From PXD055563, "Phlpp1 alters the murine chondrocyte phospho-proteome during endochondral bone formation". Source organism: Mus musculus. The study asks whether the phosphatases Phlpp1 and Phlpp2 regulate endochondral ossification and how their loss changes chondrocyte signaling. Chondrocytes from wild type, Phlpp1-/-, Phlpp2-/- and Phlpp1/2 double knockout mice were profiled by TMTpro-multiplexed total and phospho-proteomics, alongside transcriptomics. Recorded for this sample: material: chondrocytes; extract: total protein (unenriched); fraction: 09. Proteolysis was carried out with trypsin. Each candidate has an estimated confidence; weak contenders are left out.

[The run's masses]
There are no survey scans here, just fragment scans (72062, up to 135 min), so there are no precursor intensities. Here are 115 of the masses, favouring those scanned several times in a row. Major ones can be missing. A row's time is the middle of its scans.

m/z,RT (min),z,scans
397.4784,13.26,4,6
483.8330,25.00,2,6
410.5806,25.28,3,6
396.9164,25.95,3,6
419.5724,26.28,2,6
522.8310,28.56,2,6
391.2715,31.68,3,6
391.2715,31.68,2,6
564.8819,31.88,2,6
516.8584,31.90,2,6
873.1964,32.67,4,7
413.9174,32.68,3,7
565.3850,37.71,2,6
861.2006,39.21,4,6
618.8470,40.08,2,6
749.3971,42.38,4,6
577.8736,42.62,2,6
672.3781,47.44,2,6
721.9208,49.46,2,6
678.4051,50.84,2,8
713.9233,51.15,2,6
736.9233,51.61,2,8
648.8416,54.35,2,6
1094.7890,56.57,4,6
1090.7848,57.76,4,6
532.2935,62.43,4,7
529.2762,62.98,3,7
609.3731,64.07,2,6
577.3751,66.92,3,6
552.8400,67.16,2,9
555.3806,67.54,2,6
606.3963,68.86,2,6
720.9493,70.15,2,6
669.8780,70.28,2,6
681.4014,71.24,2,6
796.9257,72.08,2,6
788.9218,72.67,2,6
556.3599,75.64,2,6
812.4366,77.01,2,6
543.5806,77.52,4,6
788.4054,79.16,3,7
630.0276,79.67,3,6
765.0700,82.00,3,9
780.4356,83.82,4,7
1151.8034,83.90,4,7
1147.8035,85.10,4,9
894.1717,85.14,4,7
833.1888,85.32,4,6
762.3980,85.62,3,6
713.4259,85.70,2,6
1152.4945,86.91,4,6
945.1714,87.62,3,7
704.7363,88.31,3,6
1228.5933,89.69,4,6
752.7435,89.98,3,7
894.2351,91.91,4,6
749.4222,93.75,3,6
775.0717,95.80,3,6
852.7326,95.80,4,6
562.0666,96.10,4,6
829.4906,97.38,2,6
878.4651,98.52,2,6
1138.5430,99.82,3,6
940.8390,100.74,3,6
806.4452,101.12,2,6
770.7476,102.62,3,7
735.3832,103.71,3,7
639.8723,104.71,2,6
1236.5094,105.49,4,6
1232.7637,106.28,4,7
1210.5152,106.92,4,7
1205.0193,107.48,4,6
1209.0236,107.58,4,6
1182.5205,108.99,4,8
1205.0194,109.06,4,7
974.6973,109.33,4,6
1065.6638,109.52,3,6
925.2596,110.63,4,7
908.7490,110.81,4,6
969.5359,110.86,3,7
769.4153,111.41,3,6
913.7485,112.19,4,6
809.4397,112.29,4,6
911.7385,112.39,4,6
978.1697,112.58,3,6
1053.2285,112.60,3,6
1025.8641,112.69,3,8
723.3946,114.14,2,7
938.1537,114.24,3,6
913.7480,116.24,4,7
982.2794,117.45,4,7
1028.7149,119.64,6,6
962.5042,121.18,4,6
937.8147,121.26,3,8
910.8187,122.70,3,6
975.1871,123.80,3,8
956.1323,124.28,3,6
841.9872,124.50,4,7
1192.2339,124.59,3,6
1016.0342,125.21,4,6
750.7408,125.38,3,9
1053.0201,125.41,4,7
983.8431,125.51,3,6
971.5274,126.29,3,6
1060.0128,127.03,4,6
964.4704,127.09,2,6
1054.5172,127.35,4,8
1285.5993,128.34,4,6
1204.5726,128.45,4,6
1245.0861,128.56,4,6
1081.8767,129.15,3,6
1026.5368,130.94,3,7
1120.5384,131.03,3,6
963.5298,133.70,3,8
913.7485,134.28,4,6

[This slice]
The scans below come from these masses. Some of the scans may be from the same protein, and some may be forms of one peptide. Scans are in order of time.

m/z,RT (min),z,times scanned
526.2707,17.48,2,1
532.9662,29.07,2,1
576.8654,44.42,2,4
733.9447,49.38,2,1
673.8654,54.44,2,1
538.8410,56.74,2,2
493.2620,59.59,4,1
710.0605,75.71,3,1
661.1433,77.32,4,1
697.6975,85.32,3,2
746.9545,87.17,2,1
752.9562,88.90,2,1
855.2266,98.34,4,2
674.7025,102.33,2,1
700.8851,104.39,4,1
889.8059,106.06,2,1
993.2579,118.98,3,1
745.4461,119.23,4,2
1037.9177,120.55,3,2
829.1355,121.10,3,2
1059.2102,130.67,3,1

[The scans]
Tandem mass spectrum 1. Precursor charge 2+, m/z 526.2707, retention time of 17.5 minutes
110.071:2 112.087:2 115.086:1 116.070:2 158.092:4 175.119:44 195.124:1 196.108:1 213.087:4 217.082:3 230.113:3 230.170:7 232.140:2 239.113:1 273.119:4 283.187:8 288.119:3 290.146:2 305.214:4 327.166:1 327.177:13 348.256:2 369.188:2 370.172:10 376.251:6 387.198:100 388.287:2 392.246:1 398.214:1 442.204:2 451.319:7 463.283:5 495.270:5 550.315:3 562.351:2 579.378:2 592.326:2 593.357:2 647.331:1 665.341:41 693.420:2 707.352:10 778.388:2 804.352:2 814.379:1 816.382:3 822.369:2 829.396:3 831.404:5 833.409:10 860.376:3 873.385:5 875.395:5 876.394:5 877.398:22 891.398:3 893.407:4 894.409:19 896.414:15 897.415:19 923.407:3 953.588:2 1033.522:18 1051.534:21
Peak labels: y3 = 387.20, y1 = 175.12, b4 = 665.34, precursor = 1051.53, y3-NH3 = 370.17, b1 = 376.25, b2 = 463.28, y1-NH3 = 158.09, tag ion = 305.21, internal DP = 213.09, y2-NH3 = 273.12, b3 = 550.32, y3-H2O = 369.19, immonium R-NH3 = 112.09, a1 = 348.26, y2 = 290.15, b4-H2O = 647.33
Best candidate: (tmtpro)-ASSDPDR, 99%

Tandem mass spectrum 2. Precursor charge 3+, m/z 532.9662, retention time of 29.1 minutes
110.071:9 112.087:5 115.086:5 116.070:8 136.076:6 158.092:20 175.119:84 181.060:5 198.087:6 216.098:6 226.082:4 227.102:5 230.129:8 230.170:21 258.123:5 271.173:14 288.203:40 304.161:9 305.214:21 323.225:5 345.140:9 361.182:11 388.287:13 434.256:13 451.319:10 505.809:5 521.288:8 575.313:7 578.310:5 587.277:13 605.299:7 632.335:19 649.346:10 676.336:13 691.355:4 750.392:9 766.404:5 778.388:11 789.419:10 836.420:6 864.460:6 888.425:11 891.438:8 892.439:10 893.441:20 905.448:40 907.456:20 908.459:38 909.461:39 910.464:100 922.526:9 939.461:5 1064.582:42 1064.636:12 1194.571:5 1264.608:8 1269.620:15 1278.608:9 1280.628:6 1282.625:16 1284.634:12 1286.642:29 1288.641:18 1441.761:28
Peak labels: y1 = 175.12, tag ion = 305.21, y1-NH3 = 158.09, y5 = 587.28, y3 = 361.18, immonium R-NH3 = 112.09, b3 = 578.31, b4²⁺ = 505.81
Best candidate: (tmtpro)-SGEK(tmtpro)PEADR, 60%

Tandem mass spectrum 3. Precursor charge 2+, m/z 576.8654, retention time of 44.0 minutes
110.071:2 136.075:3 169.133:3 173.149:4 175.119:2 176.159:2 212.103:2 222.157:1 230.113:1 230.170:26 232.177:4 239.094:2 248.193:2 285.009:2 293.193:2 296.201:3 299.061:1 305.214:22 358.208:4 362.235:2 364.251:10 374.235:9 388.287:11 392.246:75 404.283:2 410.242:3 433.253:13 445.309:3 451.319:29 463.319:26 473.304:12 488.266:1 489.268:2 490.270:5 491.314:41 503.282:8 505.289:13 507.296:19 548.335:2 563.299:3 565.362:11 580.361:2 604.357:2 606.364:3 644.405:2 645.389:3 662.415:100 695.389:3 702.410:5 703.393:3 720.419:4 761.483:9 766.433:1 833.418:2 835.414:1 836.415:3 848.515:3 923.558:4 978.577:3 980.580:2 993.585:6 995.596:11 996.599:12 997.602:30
Peak labels: nothing assigned
Best candidate: no peptide assigned

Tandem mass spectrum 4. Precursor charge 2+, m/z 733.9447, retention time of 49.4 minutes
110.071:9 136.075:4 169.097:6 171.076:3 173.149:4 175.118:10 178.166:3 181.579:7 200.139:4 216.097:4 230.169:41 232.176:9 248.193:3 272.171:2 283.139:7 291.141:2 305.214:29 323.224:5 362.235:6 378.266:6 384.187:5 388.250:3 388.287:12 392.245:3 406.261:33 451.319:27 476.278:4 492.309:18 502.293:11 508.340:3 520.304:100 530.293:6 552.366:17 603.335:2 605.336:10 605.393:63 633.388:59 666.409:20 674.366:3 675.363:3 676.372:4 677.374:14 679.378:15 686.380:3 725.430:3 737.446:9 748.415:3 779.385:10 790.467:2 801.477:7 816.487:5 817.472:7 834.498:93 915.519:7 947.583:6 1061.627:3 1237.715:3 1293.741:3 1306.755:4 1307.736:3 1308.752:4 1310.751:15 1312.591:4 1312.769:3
Peak labels: b2 = 520.30, y5 = 834.50, a3 = 605.39, b3 = 633.39, b1 = 406.26, tag ion = 305.21, y1 = 451.32, y3 = 666.41, a2 = 492.31, y2 = 552.37, b2-H2O = 502.29, y4 = 737.45, internal PAN = 283.14, y5-NH3 = 817.47, b6 = 915.52, b5 = 801.48, a1 = 378.27, y6 = 947.58, internal PA = 169.10, internal PANT = 384.19, y5-H2O = 816.49, internal NT = 216.10, y7 = 1061.63, precursor-NH3²⁺ = 725.43
Best candidate: (tmtpro)-TNIPANTK(tmtpro), 99%

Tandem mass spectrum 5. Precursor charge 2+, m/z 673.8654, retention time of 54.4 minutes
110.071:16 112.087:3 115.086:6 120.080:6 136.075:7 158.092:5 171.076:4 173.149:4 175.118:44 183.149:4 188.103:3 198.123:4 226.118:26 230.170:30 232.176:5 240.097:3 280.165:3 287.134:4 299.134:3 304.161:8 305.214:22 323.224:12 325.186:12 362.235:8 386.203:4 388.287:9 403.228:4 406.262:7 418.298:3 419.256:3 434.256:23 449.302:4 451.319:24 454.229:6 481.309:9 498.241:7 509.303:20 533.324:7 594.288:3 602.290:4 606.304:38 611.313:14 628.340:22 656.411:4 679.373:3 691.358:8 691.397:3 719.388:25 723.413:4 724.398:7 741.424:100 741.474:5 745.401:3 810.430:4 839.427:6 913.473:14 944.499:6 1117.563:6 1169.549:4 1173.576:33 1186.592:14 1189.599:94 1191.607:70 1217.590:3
Peak labels: y6 = 741.42, y1 = 175.12, b3 = 606.30, b4 = 719.39, b1 = 434.26, y5 = 628.34, tag ion = 305.21, y5-NH3 = 611.31, y8 = 913.47, internal PQV = 325.19, y2 = 304.16, y6-NH3 = 724.40, a1 = 406.26, y7-NH3 = 839.43, b6 = 944.50, internal DLPQ = 454.23, y1-NH3 = 158.09, y3-NH3 = 386.20, y3 = 403.23, y2-NH3 = 287.13, y6-H2O = 723.41, a4 = 691.40, immonium R-NH3 = 112.09
Best candidate: (tmtpro)-EGDLPQVER, 99%

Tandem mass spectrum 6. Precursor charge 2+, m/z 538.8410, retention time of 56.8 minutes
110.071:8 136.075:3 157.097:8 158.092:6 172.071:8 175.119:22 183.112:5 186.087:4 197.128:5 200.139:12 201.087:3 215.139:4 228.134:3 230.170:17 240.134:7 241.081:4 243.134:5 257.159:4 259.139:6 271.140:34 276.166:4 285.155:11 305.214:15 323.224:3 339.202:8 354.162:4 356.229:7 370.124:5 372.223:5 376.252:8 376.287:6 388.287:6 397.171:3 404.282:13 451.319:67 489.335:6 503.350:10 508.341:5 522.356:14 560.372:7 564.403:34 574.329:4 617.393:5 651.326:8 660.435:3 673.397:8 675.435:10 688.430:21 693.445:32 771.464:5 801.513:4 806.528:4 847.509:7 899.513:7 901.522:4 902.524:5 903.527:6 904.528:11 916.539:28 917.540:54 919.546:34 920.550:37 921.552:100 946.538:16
Peak labels: y1 = 175.12, b4 = 688.43, tag ion = 305.21, b1 = 404.28, b2 = 503.35, y6 = 673.40, b3 = 560.37, y2-NH3 = 259.14, a1 = 376.29, y1-NH3 = 158.09, y3-NH3 = 372.22, y5 = 574.33, b5 = 801.51, y2 = 276.17, a4 = 660.44
Best candidate: (tmtpro)-VVGQLTR, 90%

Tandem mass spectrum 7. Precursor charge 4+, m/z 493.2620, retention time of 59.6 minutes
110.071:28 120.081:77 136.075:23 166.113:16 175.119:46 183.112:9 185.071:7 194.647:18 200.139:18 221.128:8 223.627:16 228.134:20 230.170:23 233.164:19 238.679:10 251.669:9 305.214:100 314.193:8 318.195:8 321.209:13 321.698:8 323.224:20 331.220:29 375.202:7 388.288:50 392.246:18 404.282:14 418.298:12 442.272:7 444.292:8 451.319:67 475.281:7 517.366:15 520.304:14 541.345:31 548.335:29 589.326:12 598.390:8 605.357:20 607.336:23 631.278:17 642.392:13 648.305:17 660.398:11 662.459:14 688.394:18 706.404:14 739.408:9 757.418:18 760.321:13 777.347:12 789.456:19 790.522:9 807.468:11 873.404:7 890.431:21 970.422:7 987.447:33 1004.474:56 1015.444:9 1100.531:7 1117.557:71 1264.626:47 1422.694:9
Peak labels: tag ion = 305.21, immonium F = 120.08, y9 = 1117.56, y8 = 1004.47, y10 = 1264.63, y1 = 175.12, y8-NH3 = 987.45, b2 = 548.34, y2 = 331.22, y7 = 890.43, internal LN = 228.13, b3 = 605.36, b4-H2O = 688.39, internal LN-CO = 200.14, y5 = 648.31, y5-NH3 = 631.28, y2²⁺ = 166.11, y3²⁺ = 223.63, b4 = 706.40, y6-NH3 = 760.32, y6 = 777.35, y12 = 1422.69, y2-NH3 = 314.19, y7-NH3 = 873.40, y9-NH3 = 1100.53, internal FLN = 375.20
Best candidate: (tmtpro)-KDGTFLNLESDDRR, 95%

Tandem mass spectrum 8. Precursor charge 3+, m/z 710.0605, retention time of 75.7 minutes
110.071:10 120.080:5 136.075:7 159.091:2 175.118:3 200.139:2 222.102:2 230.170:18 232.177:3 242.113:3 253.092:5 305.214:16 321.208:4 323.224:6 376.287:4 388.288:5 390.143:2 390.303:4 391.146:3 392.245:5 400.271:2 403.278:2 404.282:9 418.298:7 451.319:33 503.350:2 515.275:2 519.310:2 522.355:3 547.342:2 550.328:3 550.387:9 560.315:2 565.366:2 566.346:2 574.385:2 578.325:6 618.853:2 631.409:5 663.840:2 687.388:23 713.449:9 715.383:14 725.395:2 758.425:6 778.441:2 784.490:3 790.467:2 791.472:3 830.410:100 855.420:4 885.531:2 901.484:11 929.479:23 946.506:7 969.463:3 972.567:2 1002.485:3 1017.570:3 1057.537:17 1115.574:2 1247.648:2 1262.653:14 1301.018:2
Peak labels: b4 = 830.41, y1 = 451.32, a3 = 687.39, b5 = 929.48, b6 = 1057.54, tag ion = 305.21, b3 = 715.38, a5 = 901.48, immonium H = 110.07, y2 = 550.39, y3 = 713.45, immonium Y = 136.08, b2 = 578.33, b1 = 392.25, internal HD = 253.09, a2 = 550.33, y4 = 784.49, y6 = 972.57, immonium W = 159.09, y5 = 885.53, b9-H2O²⁺ = 663.84, b2-H2O = 560.32
Best candidate: (tmtpro)-SWHDVQVSTAYVK(tmtpro), 99%

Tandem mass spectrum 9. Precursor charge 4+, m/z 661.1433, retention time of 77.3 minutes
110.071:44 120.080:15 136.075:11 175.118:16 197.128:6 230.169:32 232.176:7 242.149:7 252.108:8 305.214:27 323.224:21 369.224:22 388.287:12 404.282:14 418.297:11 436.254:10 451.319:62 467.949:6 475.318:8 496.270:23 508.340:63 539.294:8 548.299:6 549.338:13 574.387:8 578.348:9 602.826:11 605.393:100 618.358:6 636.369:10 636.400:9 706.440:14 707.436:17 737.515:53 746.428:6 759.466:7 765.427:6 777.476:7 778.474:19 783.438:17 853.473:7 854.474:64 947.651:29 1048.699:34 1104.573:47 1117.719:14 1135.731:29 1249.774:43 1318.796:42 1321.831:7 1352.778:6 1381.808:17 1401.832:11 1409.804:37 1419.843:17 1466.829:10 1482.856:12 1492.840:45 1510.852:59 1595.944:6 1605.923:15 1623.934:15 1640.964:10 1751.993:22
Peak labels: y3 = 605.39, y2 = 508.34, y1 = 451.32, b8 = 1510.85, b1 = 737.52, b8-H2O = 1492.84, b6 = 1249.77, b7 = 1409.80, b4 = 1048.70, b3 = 947.65, b5 = 1135.73, tag ion = 305.21, b10 = 1751.99, a7 = 1381.81, b9 = 1623.93, b9-H2O = 1605.92, b5-H2O = 1117.72, y4 = 706.44, a8 = 1482.86, y5-H2O = 759.47, y5 = 777.48, internal IQ = 242.15, a9 = 1595.94
Best candidate: (tmtpro)-K(tmtpro)PLTSNC(cam)TIQIATPGK(tmtpro), 99%

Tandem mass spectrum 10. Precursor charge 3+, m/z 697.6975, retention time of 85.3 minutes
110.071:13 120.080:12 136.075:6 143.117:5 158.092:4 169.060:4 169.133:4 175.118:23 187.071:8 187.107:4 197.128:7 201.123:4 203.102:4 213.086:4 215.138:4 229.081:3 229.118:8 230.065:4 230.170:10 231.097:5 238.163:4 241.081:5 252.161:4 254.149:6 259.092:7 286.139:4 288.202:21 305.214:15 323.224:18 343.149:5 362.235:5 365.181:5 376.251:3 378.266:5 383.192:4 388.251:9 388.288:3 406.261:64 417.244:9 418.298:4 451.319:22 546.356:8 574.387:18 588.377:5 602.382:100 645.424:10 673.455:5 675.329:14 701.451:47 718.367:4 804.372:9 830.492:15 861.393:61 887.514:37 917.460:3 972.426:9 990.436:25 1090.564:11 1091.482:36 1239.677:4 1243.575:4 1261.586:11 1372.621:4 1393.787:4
Peak labels: b3 = 602.38, b1 = 406.26, y7 = 861.39, b4 = 701.45, b6 = 887.51, y9 = 1091.48, y8 = 990.44, y1 = 175.12, y2 = 288.20, a3 = 574.39, tag ion = 305.21, b5 = 830.49, y5 = 675.33, y11 = 1261.59, y3 = 417.24, y8-H2O = 972.43, y6 = 804.37, internal EG = 187.07, internal VE = 229.12, internal PV = 197.13, internal EE = 259.09, a1 = 378.27, internal TE = 231.10, a4 = 673.46, internal EE-H2O = 241.08, internal VEG = 286.14, y1-NH3 = 158.09, y11-H2O = 1243.58, internal PV-CO = 169.13, internal TE-CO = 203.10, internal LT = 215.14, y12-H2O = 1372.62, internal TE-H2O = 213.09, internal VE-CO = 201.12, internal EG-H2O = 169.06
Best candidate: (tmtpro)-TPVVEGLTEGEEEELR, 99%

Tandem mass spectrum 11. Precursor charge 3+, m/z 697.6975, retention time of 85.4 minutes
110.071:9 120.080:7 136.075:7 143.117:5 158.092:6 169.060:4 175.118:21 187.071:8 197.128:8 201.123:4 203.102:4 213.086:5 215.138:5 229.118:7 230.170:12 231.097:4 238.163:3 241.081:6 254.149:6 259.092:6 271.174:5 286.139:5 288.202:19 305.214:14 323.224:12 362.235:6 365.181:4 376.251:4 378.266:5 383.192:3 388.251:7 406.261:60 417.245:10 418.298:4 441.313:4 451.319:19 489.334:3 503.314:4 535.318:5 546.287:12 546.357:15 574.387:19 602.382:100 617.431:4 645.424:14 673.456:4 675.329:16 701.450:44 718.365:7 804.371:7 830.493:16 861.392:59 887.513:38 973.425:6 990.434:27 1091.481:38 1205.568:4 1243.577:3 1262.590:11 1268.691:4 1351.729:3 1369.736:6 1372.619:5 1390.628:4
Same precursor as scan 10 and at about the same time. Recurring here: that scan's y1, y2, y3, y5, y6, y7, y8 and y9.
Peak labels: b3 = 602.38, b1 = 406.26, y7 = 861.39, b4 = 701.45, b6 = 887.51, y9 = 1091.48, y8 = 990.43, y1 = 175.12, y2 = 288.20, a3 = 574.39, b5 = 830.49, y5 = 675.33, tag ion = 305.21, y4 = 546.29, y3 = 417.25, internal PV = 197.13, internal EG = 187.07, y6 = 804.37, internal VE = 229.12, internal EE = 259.09, y1-NH3 = 158.09, internal EE-H2O = 241.08, internal VEG = 286.14, y2-NH3 = 271.17, a1 = 378.27, y12-H2O = 1372.62, internal LT = 215.14, internal TE-H2O = 213.09, a4 = 673.46, internal TE = 231.10, y12 = 1390.63, internal TE-CO = 203.10, b2 = 503.31, internal EG-H2O = 169.06, internal VE-CO = 201.12, y11-H2O = 1243.58
Best candidate: (tmtpro)-TPVVEGLTEGEEEELR, 99%

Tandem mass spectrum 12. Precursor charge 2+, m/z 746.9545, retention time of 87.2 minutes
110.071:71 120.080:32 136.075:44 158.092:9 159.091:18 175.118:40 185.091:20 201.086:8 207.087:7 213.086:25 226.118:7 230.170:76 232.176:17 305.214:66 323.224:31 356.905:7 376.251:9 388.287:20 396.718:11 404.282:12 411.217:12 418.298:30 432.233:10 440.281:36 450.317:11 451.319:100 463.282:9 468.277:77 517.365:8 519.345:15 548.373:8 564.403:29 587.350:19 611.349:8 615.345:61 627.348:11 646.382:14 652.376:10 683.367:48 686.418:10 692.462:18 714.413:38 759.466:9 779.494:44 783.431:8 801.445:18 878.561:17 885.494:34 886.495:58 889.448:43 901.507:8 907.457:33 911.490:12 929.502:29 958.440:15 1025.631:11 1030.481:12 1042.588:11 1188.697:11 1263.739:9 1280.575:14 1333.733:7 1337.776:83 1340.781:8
Peak labels: y1 = 451.32, b1 = 468.28, tag ion = 305.21, b2 = 615.35, y4 = 779.49, immonium Y = 136.08, b3 = 714.41, a1 = 440.28, immonium F = 120.08, y2 = 564.40, b5 = 929.50, a2 = 587.35, b4 = 801.45, y3 = 692.46, y5 = 878.56, b5-H2O = 911.49, b6 = 1042.59, y6 = 1025.63, a3 = 686.42, a5 = 901.51, b4-H2O = 783.43
Best candidate: (tmtpro)-YFVSQLK(tmtpro), 99%

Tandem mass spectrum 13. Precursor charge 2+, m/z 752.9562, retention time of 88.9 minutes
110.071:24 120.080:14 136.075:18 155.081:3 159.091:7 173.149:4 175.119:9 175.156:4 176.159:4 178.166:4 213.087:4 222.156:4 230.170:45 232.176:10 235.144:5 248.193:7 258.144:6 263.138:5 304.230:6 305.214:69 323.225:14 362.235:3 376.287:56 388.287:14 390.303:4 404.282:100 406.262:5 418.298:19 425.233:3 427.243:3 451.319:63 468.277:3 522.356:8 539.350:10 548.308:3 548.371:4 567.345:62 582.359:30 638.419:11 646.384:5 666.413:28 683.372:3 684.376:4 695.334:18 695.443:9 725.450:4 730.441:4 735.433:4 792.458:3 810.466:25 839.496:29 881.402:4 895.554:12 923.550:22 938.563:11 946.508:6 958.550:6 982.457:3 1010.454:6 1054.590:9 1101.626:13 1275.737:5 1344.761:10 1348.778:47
Peak labels: b1 = 404.28, tag ion = 305.21, y1 = 451.32, b2 = 567.35, a1 = 376.29, y2 = 582.36, y5 = 839.50, b3 = 666.41, b5 = 810.47, b6 = 923.55, immonium Y = 136.08, y7 = 1101.63, a6 = 895.55, y6 = 938.56, a3 = 638.42, a2 = 539.35, y3 = 695.44, b7 = 1054.59, internal SGL = 258.14, internal YV-CO = 235.14, internal YV = 263.14, b4-H2O = 735.43, b5-H2O = 792.46
Best candidate: (tmtpro)-VYVSGLMK(tmtpro), 99%

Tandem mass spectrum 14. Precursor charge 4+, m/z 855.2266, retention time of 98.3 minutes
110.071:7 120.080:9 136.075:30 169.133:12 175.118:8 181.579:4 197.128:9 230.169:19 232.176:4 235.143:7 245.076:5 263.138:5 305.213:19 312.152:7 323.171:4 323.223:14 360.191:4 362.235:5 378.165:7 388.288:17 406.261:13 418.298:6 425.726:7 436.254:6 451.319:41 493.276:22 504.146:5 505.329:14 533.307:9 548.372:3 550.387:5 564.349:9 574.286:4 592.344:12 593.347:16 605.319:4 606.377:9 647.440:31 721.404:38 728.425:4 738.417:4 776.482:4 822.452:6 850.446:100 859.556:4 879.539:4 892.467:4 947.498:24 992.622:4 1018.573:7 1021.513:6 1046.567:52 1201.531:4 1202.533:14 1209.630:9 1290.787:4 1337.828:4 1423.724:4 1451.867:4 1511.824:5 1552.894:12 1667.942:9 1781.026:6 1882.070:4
Peak labels: b5 = 850.45, b7 = 1046.57, y1 = 451.32, b4 = 721.40, y3 = 647.44, immonium Y = 136.08, b6 = 947.50, tag ion = 305.21, b2 = 505.33, b1 = 406.26, internal PV-CO = 169.13, internal PV = 197.13, y9 = 1667.94, b8 = 1209.63, b3 = 606.38, a7 = 1018.57, internal VY-CO = 235.14, internal YVD = 378.17, y10 = 1781.03, a5 = 822.45, internal VY = 263.14, internal DE = 245.08, y2 = 550.39, y11 = 1882.07, internal PVYVD = 574.29, internal PVY = 360.19, y7 = 1451.87, b10 = 1423.72, y4 = 776.48, y6 = 1337.83
Best candidate: (tmtpro)-TVTDEPVYVDLTLSENK(tmtpro)EEPVK(tmtpro), 99%

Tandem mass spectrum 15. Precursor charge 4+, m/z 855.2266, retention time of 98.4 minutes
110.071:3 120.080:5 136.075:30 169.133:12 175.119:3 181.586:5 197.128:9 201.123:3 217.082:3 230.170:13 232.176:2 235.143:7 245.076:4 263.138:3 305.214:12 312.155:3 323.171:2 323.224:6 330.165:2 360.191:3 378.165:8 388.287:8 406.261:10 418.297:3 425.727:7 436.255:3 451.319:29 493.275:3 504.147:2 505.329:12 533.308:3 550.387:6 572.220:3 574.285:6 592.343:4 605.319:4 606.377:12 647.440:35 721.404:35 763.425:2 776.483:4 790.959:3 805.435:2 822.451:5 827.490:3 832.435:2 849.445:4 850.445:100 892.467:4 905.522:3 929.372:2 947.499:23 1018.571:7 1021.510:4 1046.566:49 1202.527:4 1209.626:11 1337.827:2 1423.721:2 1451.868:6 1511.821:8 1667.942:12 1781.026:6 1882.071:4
The same precursor as scan 14 and at about the same time. Recurring here: that scan's y2, y3, y4, y6, y7, y9, y10 and y11.
Peak labels: b5 = 850.45, b7 = 1046.57, b4 = 721.40, y3 = 647.44, immonium Y = 136.08, y1 = 451.32, b6 = 947.50, internal PV-CO = 169.13, tag ion = 305.21, y9 = 1667.94, b3 = 606.38, b2 = 505.33, b8 = 1209.63, b1 = 406.26, internal PV = 197.13, internal YVD = 378.17, a7 = 1018.57, internal VY-CO = 235.14, y2 = 550.39, y7 = 1451.87, y10 = 1781.03, internal PVYVD = 574.29, a5 = 822.45, y11 = 1882.07, y4 = 776.48, internal DE = 245.08, internal PVY = 360.19, y5 = 905.52, internal VY = 263.14, internal DLT-H2O = 312.16, internal VT = 201.12, internal TD = 217.08, y8²⁺ = 790.96, b10 = 1423.72, internal DLT = 330.17, internal SENK(tmtpro) = 763.43, b5-H2O = 832.44, y6 = 1337.83, internal ENK(tmtpro)E = 805.44
Best candidate: (tmtpro)-TVTDEPVYVDLTLSENK(tmtpro)EEPVK(tmtpro), 99%

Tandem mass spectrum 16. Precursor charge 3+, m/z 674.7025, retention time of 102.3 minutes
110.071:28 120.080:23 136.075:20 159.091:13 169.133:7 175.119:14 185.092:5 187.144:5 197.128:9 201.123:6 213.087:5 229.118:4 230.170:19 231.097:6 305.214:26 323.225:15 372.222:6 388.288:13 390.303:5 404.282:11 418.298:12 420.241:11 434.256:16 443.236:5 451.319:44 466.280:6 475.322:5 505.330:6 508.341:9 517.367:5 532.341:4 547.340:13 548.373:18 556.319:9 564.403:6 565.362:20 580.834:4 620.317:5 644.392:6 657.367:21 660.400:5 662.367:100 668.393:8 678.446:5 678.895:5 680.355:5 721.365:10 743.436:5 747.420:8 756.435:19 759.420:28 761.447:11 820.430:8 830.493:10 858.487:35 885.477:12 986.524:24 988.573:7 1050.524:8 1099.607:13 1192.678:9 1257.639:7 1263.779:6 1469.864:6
Peak labels: b3 = 662.37, b5 = 858.49, b4 = 759.42, tag ion = 305.21, y9-CH4SO = 986.52, y6-CH4SO = 657.37, y7-CH4SO = 756.44, b1 = 434.26, y1 = 175.12, b2 = 547.34, y10-CH4SO = 1099.61, y8-CH4SO = 885.48, y6 = 721.37, a5 = 830.49, y5-CH4SO = 556.32, y9 = 1050.52, y7 = 820.43, y5 = 620.32, y4-CH4SO = 443.24
Best candidate: (tmtpro)-ELDPVLTEVTLM(ox)NAR picked at isotope +1, 99%

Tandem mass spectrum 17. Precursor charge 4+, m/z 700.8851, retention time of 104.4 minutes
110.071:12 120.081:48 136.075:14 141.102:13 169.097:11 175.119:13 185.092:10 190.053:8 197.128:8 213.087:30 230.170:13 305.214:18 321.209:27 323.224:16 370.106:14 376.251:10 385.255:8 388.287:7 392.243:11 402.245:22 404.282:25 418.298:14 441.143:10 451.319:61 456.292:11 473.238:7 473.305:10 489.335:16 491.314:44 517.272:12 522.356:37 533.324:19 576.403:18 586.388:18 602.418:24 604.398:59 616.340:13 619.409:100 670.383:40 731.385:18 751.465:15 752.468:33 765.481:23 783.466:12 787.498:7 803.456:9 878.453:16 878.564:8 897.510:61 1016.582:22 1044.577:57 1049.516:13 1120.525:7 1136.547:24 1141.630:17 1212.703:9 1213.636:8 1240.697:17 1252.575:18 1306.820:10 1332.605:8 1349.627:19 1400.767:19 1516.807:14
Peak labels: y3 = 619.41, y1 = 451.32, b5 = 897.51, b6 = 1044.58, immonium F = 120.08, b3 = 670.38, y2 = 522.36, internal PD = 213.09, a6 = 1016.58, precursor²⁺ = 1400.77, b2 = 533.32, tag ion = 305.21, b8 = 1240.70, b7 = 1141.63, b1 = 418.30, b10 = 1516.81, internal PA-CO = 141.10, immonium H = 110.07, b4 = 783.47, internal PA = 169.10, internal PS = 185.09, a8 = 1212.70, internal PV = 197.13, y5 = 787.50, internal PVFE = 473.24
Best candidate: (tmtpro)-LDHINFPVFEPSTPDPAPAK(tmtpro), 99%

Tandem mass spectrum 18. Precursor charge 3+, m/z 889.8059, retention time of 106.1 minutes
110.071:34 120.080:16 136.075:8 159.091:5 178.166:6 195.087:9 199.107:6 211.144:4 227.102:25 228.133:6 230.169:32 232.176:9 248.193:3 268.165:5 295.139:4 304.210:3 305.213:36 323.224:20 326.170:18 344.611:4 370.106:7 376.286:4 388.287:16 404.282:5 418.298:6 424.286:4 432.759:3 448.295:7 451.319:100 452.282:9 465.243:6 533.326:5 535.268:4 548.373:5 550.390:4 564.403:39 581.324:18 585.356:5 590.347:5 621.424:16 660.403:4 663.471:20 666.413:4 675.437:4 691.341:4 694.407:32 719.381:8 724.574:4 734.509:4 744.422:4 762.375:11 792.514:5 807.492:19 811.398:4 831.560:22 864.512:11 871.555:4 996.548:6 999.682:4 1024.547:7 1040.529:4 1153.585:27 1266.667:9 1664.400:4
Peak labels: y1 = 451.32, y2 = 564.40, tag ion = 305.21, immonium H = 110.07, b3 = 694.41, b7 = 1153.59, internal EP = 227.10, y5 = 831.56, b4 = 807.49, b2 = 581.32, y3 = 621.42, immonium F = 120.08, b5 = 864.51, internal HG = 195.09, b8 = 1266.67, b1 = 452.28, b6 = 1024.55, internal EP-CO = 199.11, a6 = 996.55, internal PLG = 268.17, a3 = 666.41, internal PL = 211.14, a1 = 424.29, y4 = 734.51
Best candidate: (tmtpro)-FELLGC(cam)ELHGC(cam)SEPLGLK(tmtpro), 99%

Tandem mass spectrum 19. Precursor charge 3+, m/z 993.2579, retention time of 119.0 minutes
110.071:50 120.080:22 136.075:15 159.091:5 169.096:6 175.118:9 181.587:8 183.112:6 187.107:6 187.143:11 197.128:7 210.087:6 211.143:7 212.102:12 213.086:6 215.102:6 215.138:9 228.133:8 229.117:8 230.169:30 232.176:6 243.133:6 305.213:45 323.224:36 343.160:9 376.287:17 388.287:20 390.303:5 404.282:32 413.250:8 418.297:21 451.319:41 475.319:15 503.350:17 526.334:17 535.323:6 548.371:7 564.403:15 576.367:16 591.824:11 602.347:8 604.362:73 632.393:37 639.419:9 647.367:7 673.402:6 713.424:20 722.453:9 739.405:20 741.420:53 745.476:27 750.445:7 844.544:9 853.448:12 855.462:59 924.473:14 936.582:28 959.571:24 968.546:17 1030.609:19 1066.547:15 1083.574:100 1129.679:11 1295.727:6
Peak labels: tag ion = 305.21, y1 = 451.32, b3 = 632.39, b1 = 404.28, y5 = 936.58, b4 = 745.48, b6 = 959.57, immonium F = 120.08, b7 = 1030.61, b2 = 503.35, a1 = 376.29, immonium Y = 136.08, y2 = 564.40, b8 = 1129.68, b5 = 844.54, internal GPYK(tmtpro) = 750.45
Best candidate: (tmtpro)-VVELVDAVYGPYK(tmtpro)PFQLK(tmtpro), 99%

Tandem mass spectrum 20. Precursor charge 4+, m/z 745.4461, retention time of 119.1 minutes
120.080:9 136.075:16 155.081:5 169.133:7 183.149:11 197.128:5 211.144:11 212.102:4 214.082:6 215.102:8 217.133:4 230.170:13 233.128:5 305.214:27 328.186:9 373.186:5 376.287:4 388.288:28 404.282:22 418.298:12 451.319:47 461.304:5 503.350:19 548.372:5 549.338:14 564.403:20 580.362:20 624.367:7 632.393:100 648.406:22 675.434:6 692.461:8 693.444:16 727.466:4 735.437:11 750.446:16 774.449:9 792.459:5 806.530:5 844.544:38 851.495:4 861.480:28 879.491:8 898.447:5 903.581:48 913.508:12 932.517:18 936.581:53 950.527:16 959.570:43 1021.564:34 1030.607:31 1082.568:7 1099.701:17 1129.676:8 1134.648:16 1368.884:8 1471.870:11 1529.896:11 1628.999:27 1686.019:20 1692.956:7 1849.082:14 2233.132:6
Peak labels: b3 = 632.39, y5 = 936.58, y1 = 451.32, b6 = 959.57, b5 = 844.54, b7 = 1030.61, tag ion = 305.21, y8 = 1629.00, b1 = 404.28, y9 = 1686.02, y2 = 564.40, b2 = 503.35, b15-H2O²⁺ = 1134.65, immonium Y = 136.08, internal GPYK(tmtpro) = 750.45, y10 = 1849.08, immonium F = 120.08, internal LVD = 328.19, y3 = 692.46, y6 = 1368.88, internal VD = 215.10, b8 = 1129.68, y3-NH3 = 675.43, internal PFQ = 373.19, internal GP = 155.08, a1 = 376.29, b4-H2O = 727.47
Best candidate: (tmtpro)-VVELVDAVYGPYK(tmtpro)PFQLK(tmtpro) picked at isotope +1, 99%

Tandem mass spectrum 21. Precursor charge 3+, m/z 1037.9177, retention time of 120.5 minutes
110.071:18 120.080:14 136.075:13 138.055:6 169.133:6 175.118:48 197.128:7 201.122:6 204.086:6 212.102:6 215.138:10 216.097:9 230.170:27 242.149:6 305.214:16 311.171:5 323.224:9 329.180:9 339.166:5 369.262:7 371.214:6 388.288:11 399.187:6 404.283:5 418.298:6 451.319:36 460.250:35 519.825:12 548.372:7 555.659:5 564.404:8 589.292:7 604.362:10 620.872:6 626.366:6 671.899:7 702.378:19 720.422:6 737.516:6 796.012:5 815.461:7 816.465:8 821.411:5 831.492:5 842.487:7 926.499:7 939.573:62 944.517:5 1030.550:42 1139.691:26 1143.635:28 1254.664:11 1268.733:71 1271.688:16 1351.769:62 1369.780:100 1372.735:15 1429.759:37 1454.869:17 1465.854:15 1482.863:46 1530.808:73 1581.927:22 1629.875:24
Peak labels: b7 = 1369.78, y14 = 1530.81, b6 = 1268.73, b7-H2O = 1351.77, b3 = 939.57, y1 = 175.12, b8 = 1482.86, y9 = 1030.55, y13 = 1429.76, y4 = 460.25, y10 = 1143.64, b5 = 1139.69, y15 = 1629.88, b9 = 1581.93, y6 = 702.38, a8 = 1454.87, tag ion = 305.21, y11 = 1271.69, y12 = 1372.74, b4²⁺ = 519.83, y11-NH3 = 1254.66, internal TL = 215.14, internal SQ = 216.10, internal QLS = 329.18, y7 M+1 = 816.47, y7 = 815.46, y5 = 589.29, internal TL-H2O = 197.13, b1²⁺ = 369.26, y8-NH3 = 926.50, internal QL = 242.15, internal VT = 201.12, b1 = 737.52, internal QLS-H2O = 311.17
Best candidate: (tmtpro)-K(tmtpro)SDVTETLVTGTQLSQLIEGLDR, 99%

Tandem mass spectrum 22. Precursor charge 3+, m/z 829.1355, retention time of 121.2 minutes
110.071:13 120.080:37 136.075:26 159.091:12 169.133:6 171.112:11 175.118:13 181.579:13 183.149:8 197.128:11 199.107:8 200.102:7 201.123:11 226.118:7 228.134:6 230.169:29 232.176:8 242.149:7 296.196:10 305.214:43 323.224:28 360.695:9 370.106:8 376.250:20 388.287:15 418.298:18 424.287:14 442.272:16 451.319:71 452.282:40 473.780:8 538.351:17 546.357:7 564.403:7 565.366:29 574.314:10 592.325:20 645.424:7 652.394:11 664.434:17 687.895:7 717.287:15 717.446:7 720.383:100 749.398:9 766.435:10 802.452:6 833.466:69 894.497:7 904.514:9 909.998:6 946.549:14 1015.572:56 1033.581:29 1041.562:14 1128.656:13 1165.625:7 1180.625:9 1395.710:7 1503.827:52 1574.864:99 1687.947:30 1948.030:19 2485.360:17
Peak labels: b4 = 720.38, b12-NH3 = 1574.86, y1 = 451.32, b5 = 833.47, b7-H2O = 1015.57, tag ion = 305.21, immonium F = 120.08, b7 = 1033.58, b1 = 376.25, b3 = 592.33, b15 = 1948.03, y2 = 538.35, y6 = 1041.56, b6 = 946.55, b8-H2O = 1128.66, y3 = 652.39, internal LS = 201.12, internal VA = 171.11, b3-H2O = 574.31, y4 = 766.44, y5 = 894.50, internal QI = 242.15, internal AQ = 200.10
Best candidate: (tmtpro)-ASEQILSLVAQFQNNSK(tmtpro), 99%

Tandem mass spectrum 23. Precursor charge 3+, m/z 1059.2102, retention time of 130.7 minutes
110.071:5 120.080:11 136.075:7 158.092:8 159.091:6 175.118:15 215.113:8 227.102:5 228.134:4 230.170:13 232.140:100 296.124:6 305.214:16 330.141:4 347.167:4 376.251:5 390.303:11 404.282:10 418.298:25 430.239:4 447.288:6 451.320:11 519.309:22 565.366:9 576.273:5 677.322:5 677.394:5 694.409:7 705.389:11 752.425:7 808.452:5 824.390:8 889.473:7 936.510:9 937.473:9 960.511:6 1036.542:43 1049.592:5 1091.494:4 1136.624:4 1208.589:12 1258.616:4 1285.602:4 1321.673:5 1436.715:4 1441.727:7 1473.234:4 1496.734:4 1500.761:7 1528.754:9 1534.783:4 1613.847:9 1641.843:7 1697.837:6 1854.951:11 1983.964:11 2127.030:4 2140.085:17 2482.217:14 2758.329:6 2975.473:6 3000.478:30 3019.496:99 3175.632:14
Peak labels: y2 = 232.14, y10 = 1036.54, b1 = 418.30, b17 = 2140.09, tag ion = 305.21, y1 = 175.12, precursor = 3175.63, y24 = 2482.22, y12 = 1208.59, immonium F = 120.08, b14 = 1854.95, a1 = 390.30, b5 = 936.51, y9 = 937.47, b11 = 1528.75, b2 = 565.37, a12 = 1613.85, y8 = 824.39, y1-NH3 = 158.09, y2-NH3 = 215.11, b12 = 1641.84, b3 = 694.41, a11 = 1500.76, b10 = 1441.73, y26 = 2758.33, b4 = 808.45, y13 = 1321.67, b6 = 1049.59, y6 = 576.27, y7 = 677.32, y15 = 1534.78, internal NI = 228.13, y21 = 2127.03, y3-NH3 = 330.14, b7 = 1136.62, y3 = 347.17
Best candidate: (tmtpro)-LFENQLSGPESIVNIGDVLFTGTADGR, carrying a sodium ion in place of a proton (+21.982 Da) at an undetermined site, 90%

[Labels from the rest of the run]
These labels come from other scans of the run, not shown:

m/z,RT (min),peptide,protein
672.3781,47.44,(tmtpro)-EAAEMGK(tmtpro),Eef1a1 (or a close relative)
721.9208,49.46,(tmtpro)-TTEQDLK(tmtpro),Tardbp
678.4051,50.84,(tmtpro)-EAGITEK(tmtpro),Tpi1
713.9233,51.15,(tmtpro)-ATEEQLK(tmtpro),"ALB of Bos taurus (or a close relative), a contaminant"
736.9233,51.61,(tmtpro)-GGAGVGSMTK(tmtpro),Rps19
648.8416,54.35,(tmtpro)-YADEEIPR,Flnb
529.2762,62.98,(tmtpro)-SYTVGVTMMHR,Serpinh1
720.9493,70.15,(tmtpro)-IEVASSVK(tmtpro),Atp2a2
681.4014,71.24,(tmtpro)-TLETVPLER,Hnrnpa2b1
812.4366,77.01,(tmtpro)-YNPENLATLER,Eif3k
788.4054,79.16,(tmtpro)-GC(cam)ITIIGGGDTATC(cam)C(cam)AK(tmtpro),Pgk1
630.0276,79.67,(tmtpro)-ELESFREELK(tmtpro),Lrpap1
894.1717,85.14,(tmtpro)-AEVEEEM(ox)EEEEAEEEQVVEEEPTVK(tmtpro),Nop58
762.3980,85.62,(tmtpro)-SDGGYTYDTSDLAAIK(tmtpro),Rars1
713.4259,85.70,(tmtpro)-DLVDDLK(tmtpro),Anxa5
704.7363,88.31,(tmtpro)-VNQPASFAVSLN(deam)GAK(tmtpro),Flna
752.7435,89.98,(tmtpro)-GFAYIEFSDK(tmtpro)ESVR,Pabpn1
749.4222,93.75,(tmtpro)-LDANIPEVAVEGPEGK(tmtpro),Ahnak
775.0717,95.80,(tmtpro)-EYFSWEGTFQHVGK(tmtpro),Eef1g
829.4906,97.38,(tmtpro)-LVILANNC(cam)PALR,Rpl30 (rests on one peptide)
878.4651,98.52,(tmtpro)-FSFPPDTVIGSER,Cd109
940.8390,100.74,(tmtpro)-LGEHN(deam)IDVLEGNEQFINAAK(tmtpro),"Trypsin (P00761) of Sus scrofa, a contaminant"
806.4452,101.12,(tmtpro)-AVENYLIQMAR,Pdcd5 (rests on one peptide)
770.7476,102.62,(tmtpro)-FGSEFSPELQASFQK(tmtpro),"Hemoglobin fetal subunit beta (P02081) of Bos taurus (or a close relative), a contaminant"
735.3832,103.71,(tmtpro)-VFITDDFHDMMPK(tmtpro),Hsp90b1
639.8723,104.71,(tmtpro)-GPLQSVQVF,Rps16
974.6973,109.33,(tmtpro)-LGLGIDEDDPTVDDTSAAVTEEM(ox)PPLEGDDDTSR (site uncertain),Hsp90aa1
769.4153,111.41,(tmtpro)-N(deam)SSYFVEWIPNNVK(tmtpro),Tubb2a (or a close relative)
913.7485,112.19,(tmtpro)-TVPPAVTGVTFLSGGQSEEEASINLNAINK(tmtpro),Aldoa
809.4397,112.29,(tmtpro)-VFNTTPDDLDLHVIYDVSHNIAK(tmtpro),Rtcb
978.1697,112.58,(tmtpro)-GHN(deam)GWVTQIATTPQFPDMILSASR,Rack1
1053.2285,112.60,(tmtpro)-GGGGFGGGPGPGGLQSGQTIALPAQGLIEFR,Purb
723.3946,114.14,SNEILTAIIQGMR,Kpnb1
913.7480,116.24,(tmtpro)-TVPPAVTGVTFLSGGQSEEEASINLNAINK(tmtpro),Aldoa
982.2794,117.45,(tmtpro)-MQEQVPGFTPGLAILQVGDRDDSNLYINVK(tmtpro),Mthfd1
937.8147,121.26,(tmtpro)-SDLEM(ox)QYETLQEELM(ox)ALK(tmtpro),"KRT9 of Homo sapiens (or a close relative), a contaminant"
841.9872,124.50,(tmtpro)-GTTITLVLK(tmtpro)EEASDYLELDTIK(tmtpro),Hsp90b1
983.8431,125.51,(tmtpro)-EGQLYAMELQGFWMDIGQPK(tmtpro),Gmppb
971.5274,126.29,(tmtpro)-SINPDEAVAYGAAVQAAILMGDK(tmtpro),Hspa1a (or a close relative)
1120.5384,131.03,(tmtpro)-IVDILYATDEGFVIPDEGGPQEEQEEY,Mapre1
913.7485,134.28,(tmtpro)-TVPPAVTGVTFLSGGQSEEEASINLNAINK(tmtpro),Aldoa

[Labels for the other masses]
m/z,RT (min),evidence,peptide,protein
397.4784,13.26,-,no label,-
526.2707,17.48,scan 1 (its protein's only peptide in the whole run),(tmtpro)-ASSDPDR,Bsg (rests on one peptide)
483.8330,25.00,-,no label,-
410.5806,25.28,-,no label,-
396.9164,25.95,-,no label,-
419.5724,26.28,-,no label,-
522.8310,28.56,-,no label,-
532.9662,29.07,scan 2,(tmtpro)-SGEK(tmtpro)PEADR (uncertain),"Smg8, if the peptide is right"
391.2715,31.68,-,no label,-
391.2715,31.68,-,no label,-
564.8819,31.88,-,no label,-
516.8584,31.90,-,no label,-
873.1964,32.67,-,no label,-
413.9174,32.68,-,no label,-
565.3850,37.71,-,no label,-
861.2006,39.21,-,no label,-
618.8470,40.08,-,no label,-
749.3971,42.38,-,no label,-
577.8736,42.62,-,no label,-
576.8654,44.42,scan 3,no label,-
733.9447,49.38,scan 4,(tmtpro)-TNIPANTK(tmtpro),Neo1
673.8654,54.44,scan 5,(tmtpro)-EGDLPQVER,Cog4
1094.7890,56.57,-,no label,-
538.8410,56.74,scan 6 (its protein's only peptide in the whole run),(tmtpro)-VVGQLTR,Pawr (rests on one peptide)
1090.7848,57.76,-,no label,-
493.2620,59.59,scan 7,(tmtpro)-KDGTFLNLESDDRR,Neo1
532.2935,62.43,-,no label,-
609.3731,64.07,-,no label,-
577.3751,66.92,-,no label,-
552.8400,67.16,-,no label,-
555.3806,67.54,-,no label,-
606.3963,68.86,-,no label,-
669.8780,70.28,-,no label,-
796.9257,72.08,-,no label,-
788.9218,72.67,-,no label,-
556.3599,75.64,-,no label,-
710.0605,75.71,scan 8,(tmtpro)-SWHDVQVSTAYVK(tmtpro),Tpd52l2
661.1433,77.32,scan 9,(tmtpro)-K(tmtpro)PLTSNC(cam)TIQIATPGK(tmtpro),Wdr43
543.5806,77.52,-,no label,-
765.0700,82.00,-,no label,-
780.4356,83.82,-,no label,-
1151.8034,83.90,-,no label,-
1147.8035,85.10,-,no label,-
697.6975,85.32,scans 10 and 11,(tmtpro)-TPVVEGLTEGEEEELR,Tpd52l2
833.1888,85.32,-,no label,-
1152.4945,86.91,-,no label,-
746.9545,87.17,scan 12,(tmtpro)-YFVSQLK(tmtpro),Rpl18a
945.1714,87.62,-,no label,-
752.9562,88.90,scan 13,(tmtpro)-VYVSGLMK(tmtpro),Apmap
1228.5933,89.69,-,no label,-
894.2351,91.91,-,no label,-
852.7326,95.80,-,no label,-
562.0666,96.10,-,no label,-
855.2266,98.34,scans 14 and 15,(tmtpro)-TVTDEPVYVDLTLSENK(tmtpro)EEPVK(tmtpro),Wdr43
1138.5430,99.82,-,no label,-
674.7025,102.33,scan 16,(tmtpro)-ELDPVLTEVTLM(ox)NAR picked at isotope +1,Cog4
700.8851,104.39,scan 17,(tmtpro)-LDHINFPVFEPSTPDPAPAK(tmtpro),Smg8
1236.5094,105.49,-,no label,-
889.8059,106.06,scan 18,(tmtpro)-FELLGC(cam)ELHGC(cam)SEPLGLK(tmtpro),Mfge8
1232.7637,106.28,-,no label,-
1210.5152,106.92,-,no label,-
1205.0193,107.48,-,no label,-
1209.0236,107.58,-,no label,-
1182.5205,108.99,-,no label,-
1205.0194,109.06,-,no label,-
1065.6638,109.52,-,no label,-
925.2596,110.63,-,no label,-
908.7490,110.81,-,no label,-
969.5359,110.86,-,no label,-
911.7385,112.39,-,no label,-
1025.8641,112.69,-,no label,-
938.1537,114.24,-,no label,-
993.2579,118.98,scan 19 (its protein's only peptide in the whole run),(tmtpro)-VVELVDAVYGPYK(tmtpro)PFQLK(tmtpro),Cog7 (rests on one peptide)
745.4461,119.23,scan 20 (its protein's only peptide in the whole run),(tmtpro)-VVELVDAVYGPYK(tmtpro)PFQLK(tmtpro) picked at isotope +1,Cog7 (rests on one peptide)
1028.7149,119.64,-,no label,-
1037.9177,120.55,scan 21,(tmtpro)-K(tmtpro)SDVTETLVTGTQLSQLIEGLDR,Neo1
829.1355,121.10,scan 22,(tmtpro)-ASEQILSLVAQFQNNSK(tmtpro),Mlycd
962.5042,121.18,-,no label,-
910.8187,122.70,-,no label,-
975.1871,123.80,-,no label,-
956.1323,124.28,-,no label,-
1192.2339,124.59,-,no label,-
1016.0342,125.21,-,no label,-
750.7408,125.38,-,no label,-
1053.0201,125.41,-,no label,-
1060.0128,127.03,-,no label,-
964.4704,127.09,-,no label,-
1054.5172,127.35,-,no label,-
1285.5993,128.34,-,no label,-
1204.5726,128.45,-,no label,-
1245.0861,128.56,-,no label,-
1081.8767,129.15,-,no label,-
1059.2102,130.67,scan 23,(tmtpro)-LFENQLSGPESIVNIGDVLFTGTADGR with a sodium ion in place of a proton (+21.982 Da); the site is not settled,Apmap
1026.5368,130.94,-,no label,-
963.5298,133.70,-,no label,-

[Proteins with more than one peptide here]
- Scans 4, 7 and 21: 3 peptides of Neogenin (Neo1, P97798). These scans cover residues 99-112, 710-732 and 928-935 of its 1492 residues.
- Scans 5 and 16: 2 peptides of Conserved oligomeric Golgi complex subunit 4 (Cog4, Q8R1U1). These scans cover residues 209-217 and 351-365 of its 785 residues.
- Scans 8, 10 and 11: 2 peptides of Tumor protein D54 (Tpd52l2, Q9CYZ2). These scans cover residues 35-50 and 96-108 of its 220 residues.
- Scans 9, 14 and 15: 2 peptides of WD repeat-containing protein 43 (Wdr43, Q6ZQL4). These scans cover residues 264-285 and 308-323 of its 677 residues.
- Scans 13 and 23: 2 peptides of Adipocyte plasma membrane-associated protein (Apmap, Q9D7N9). These scans cover residues 93-119 and 283-290 of its 415 residues.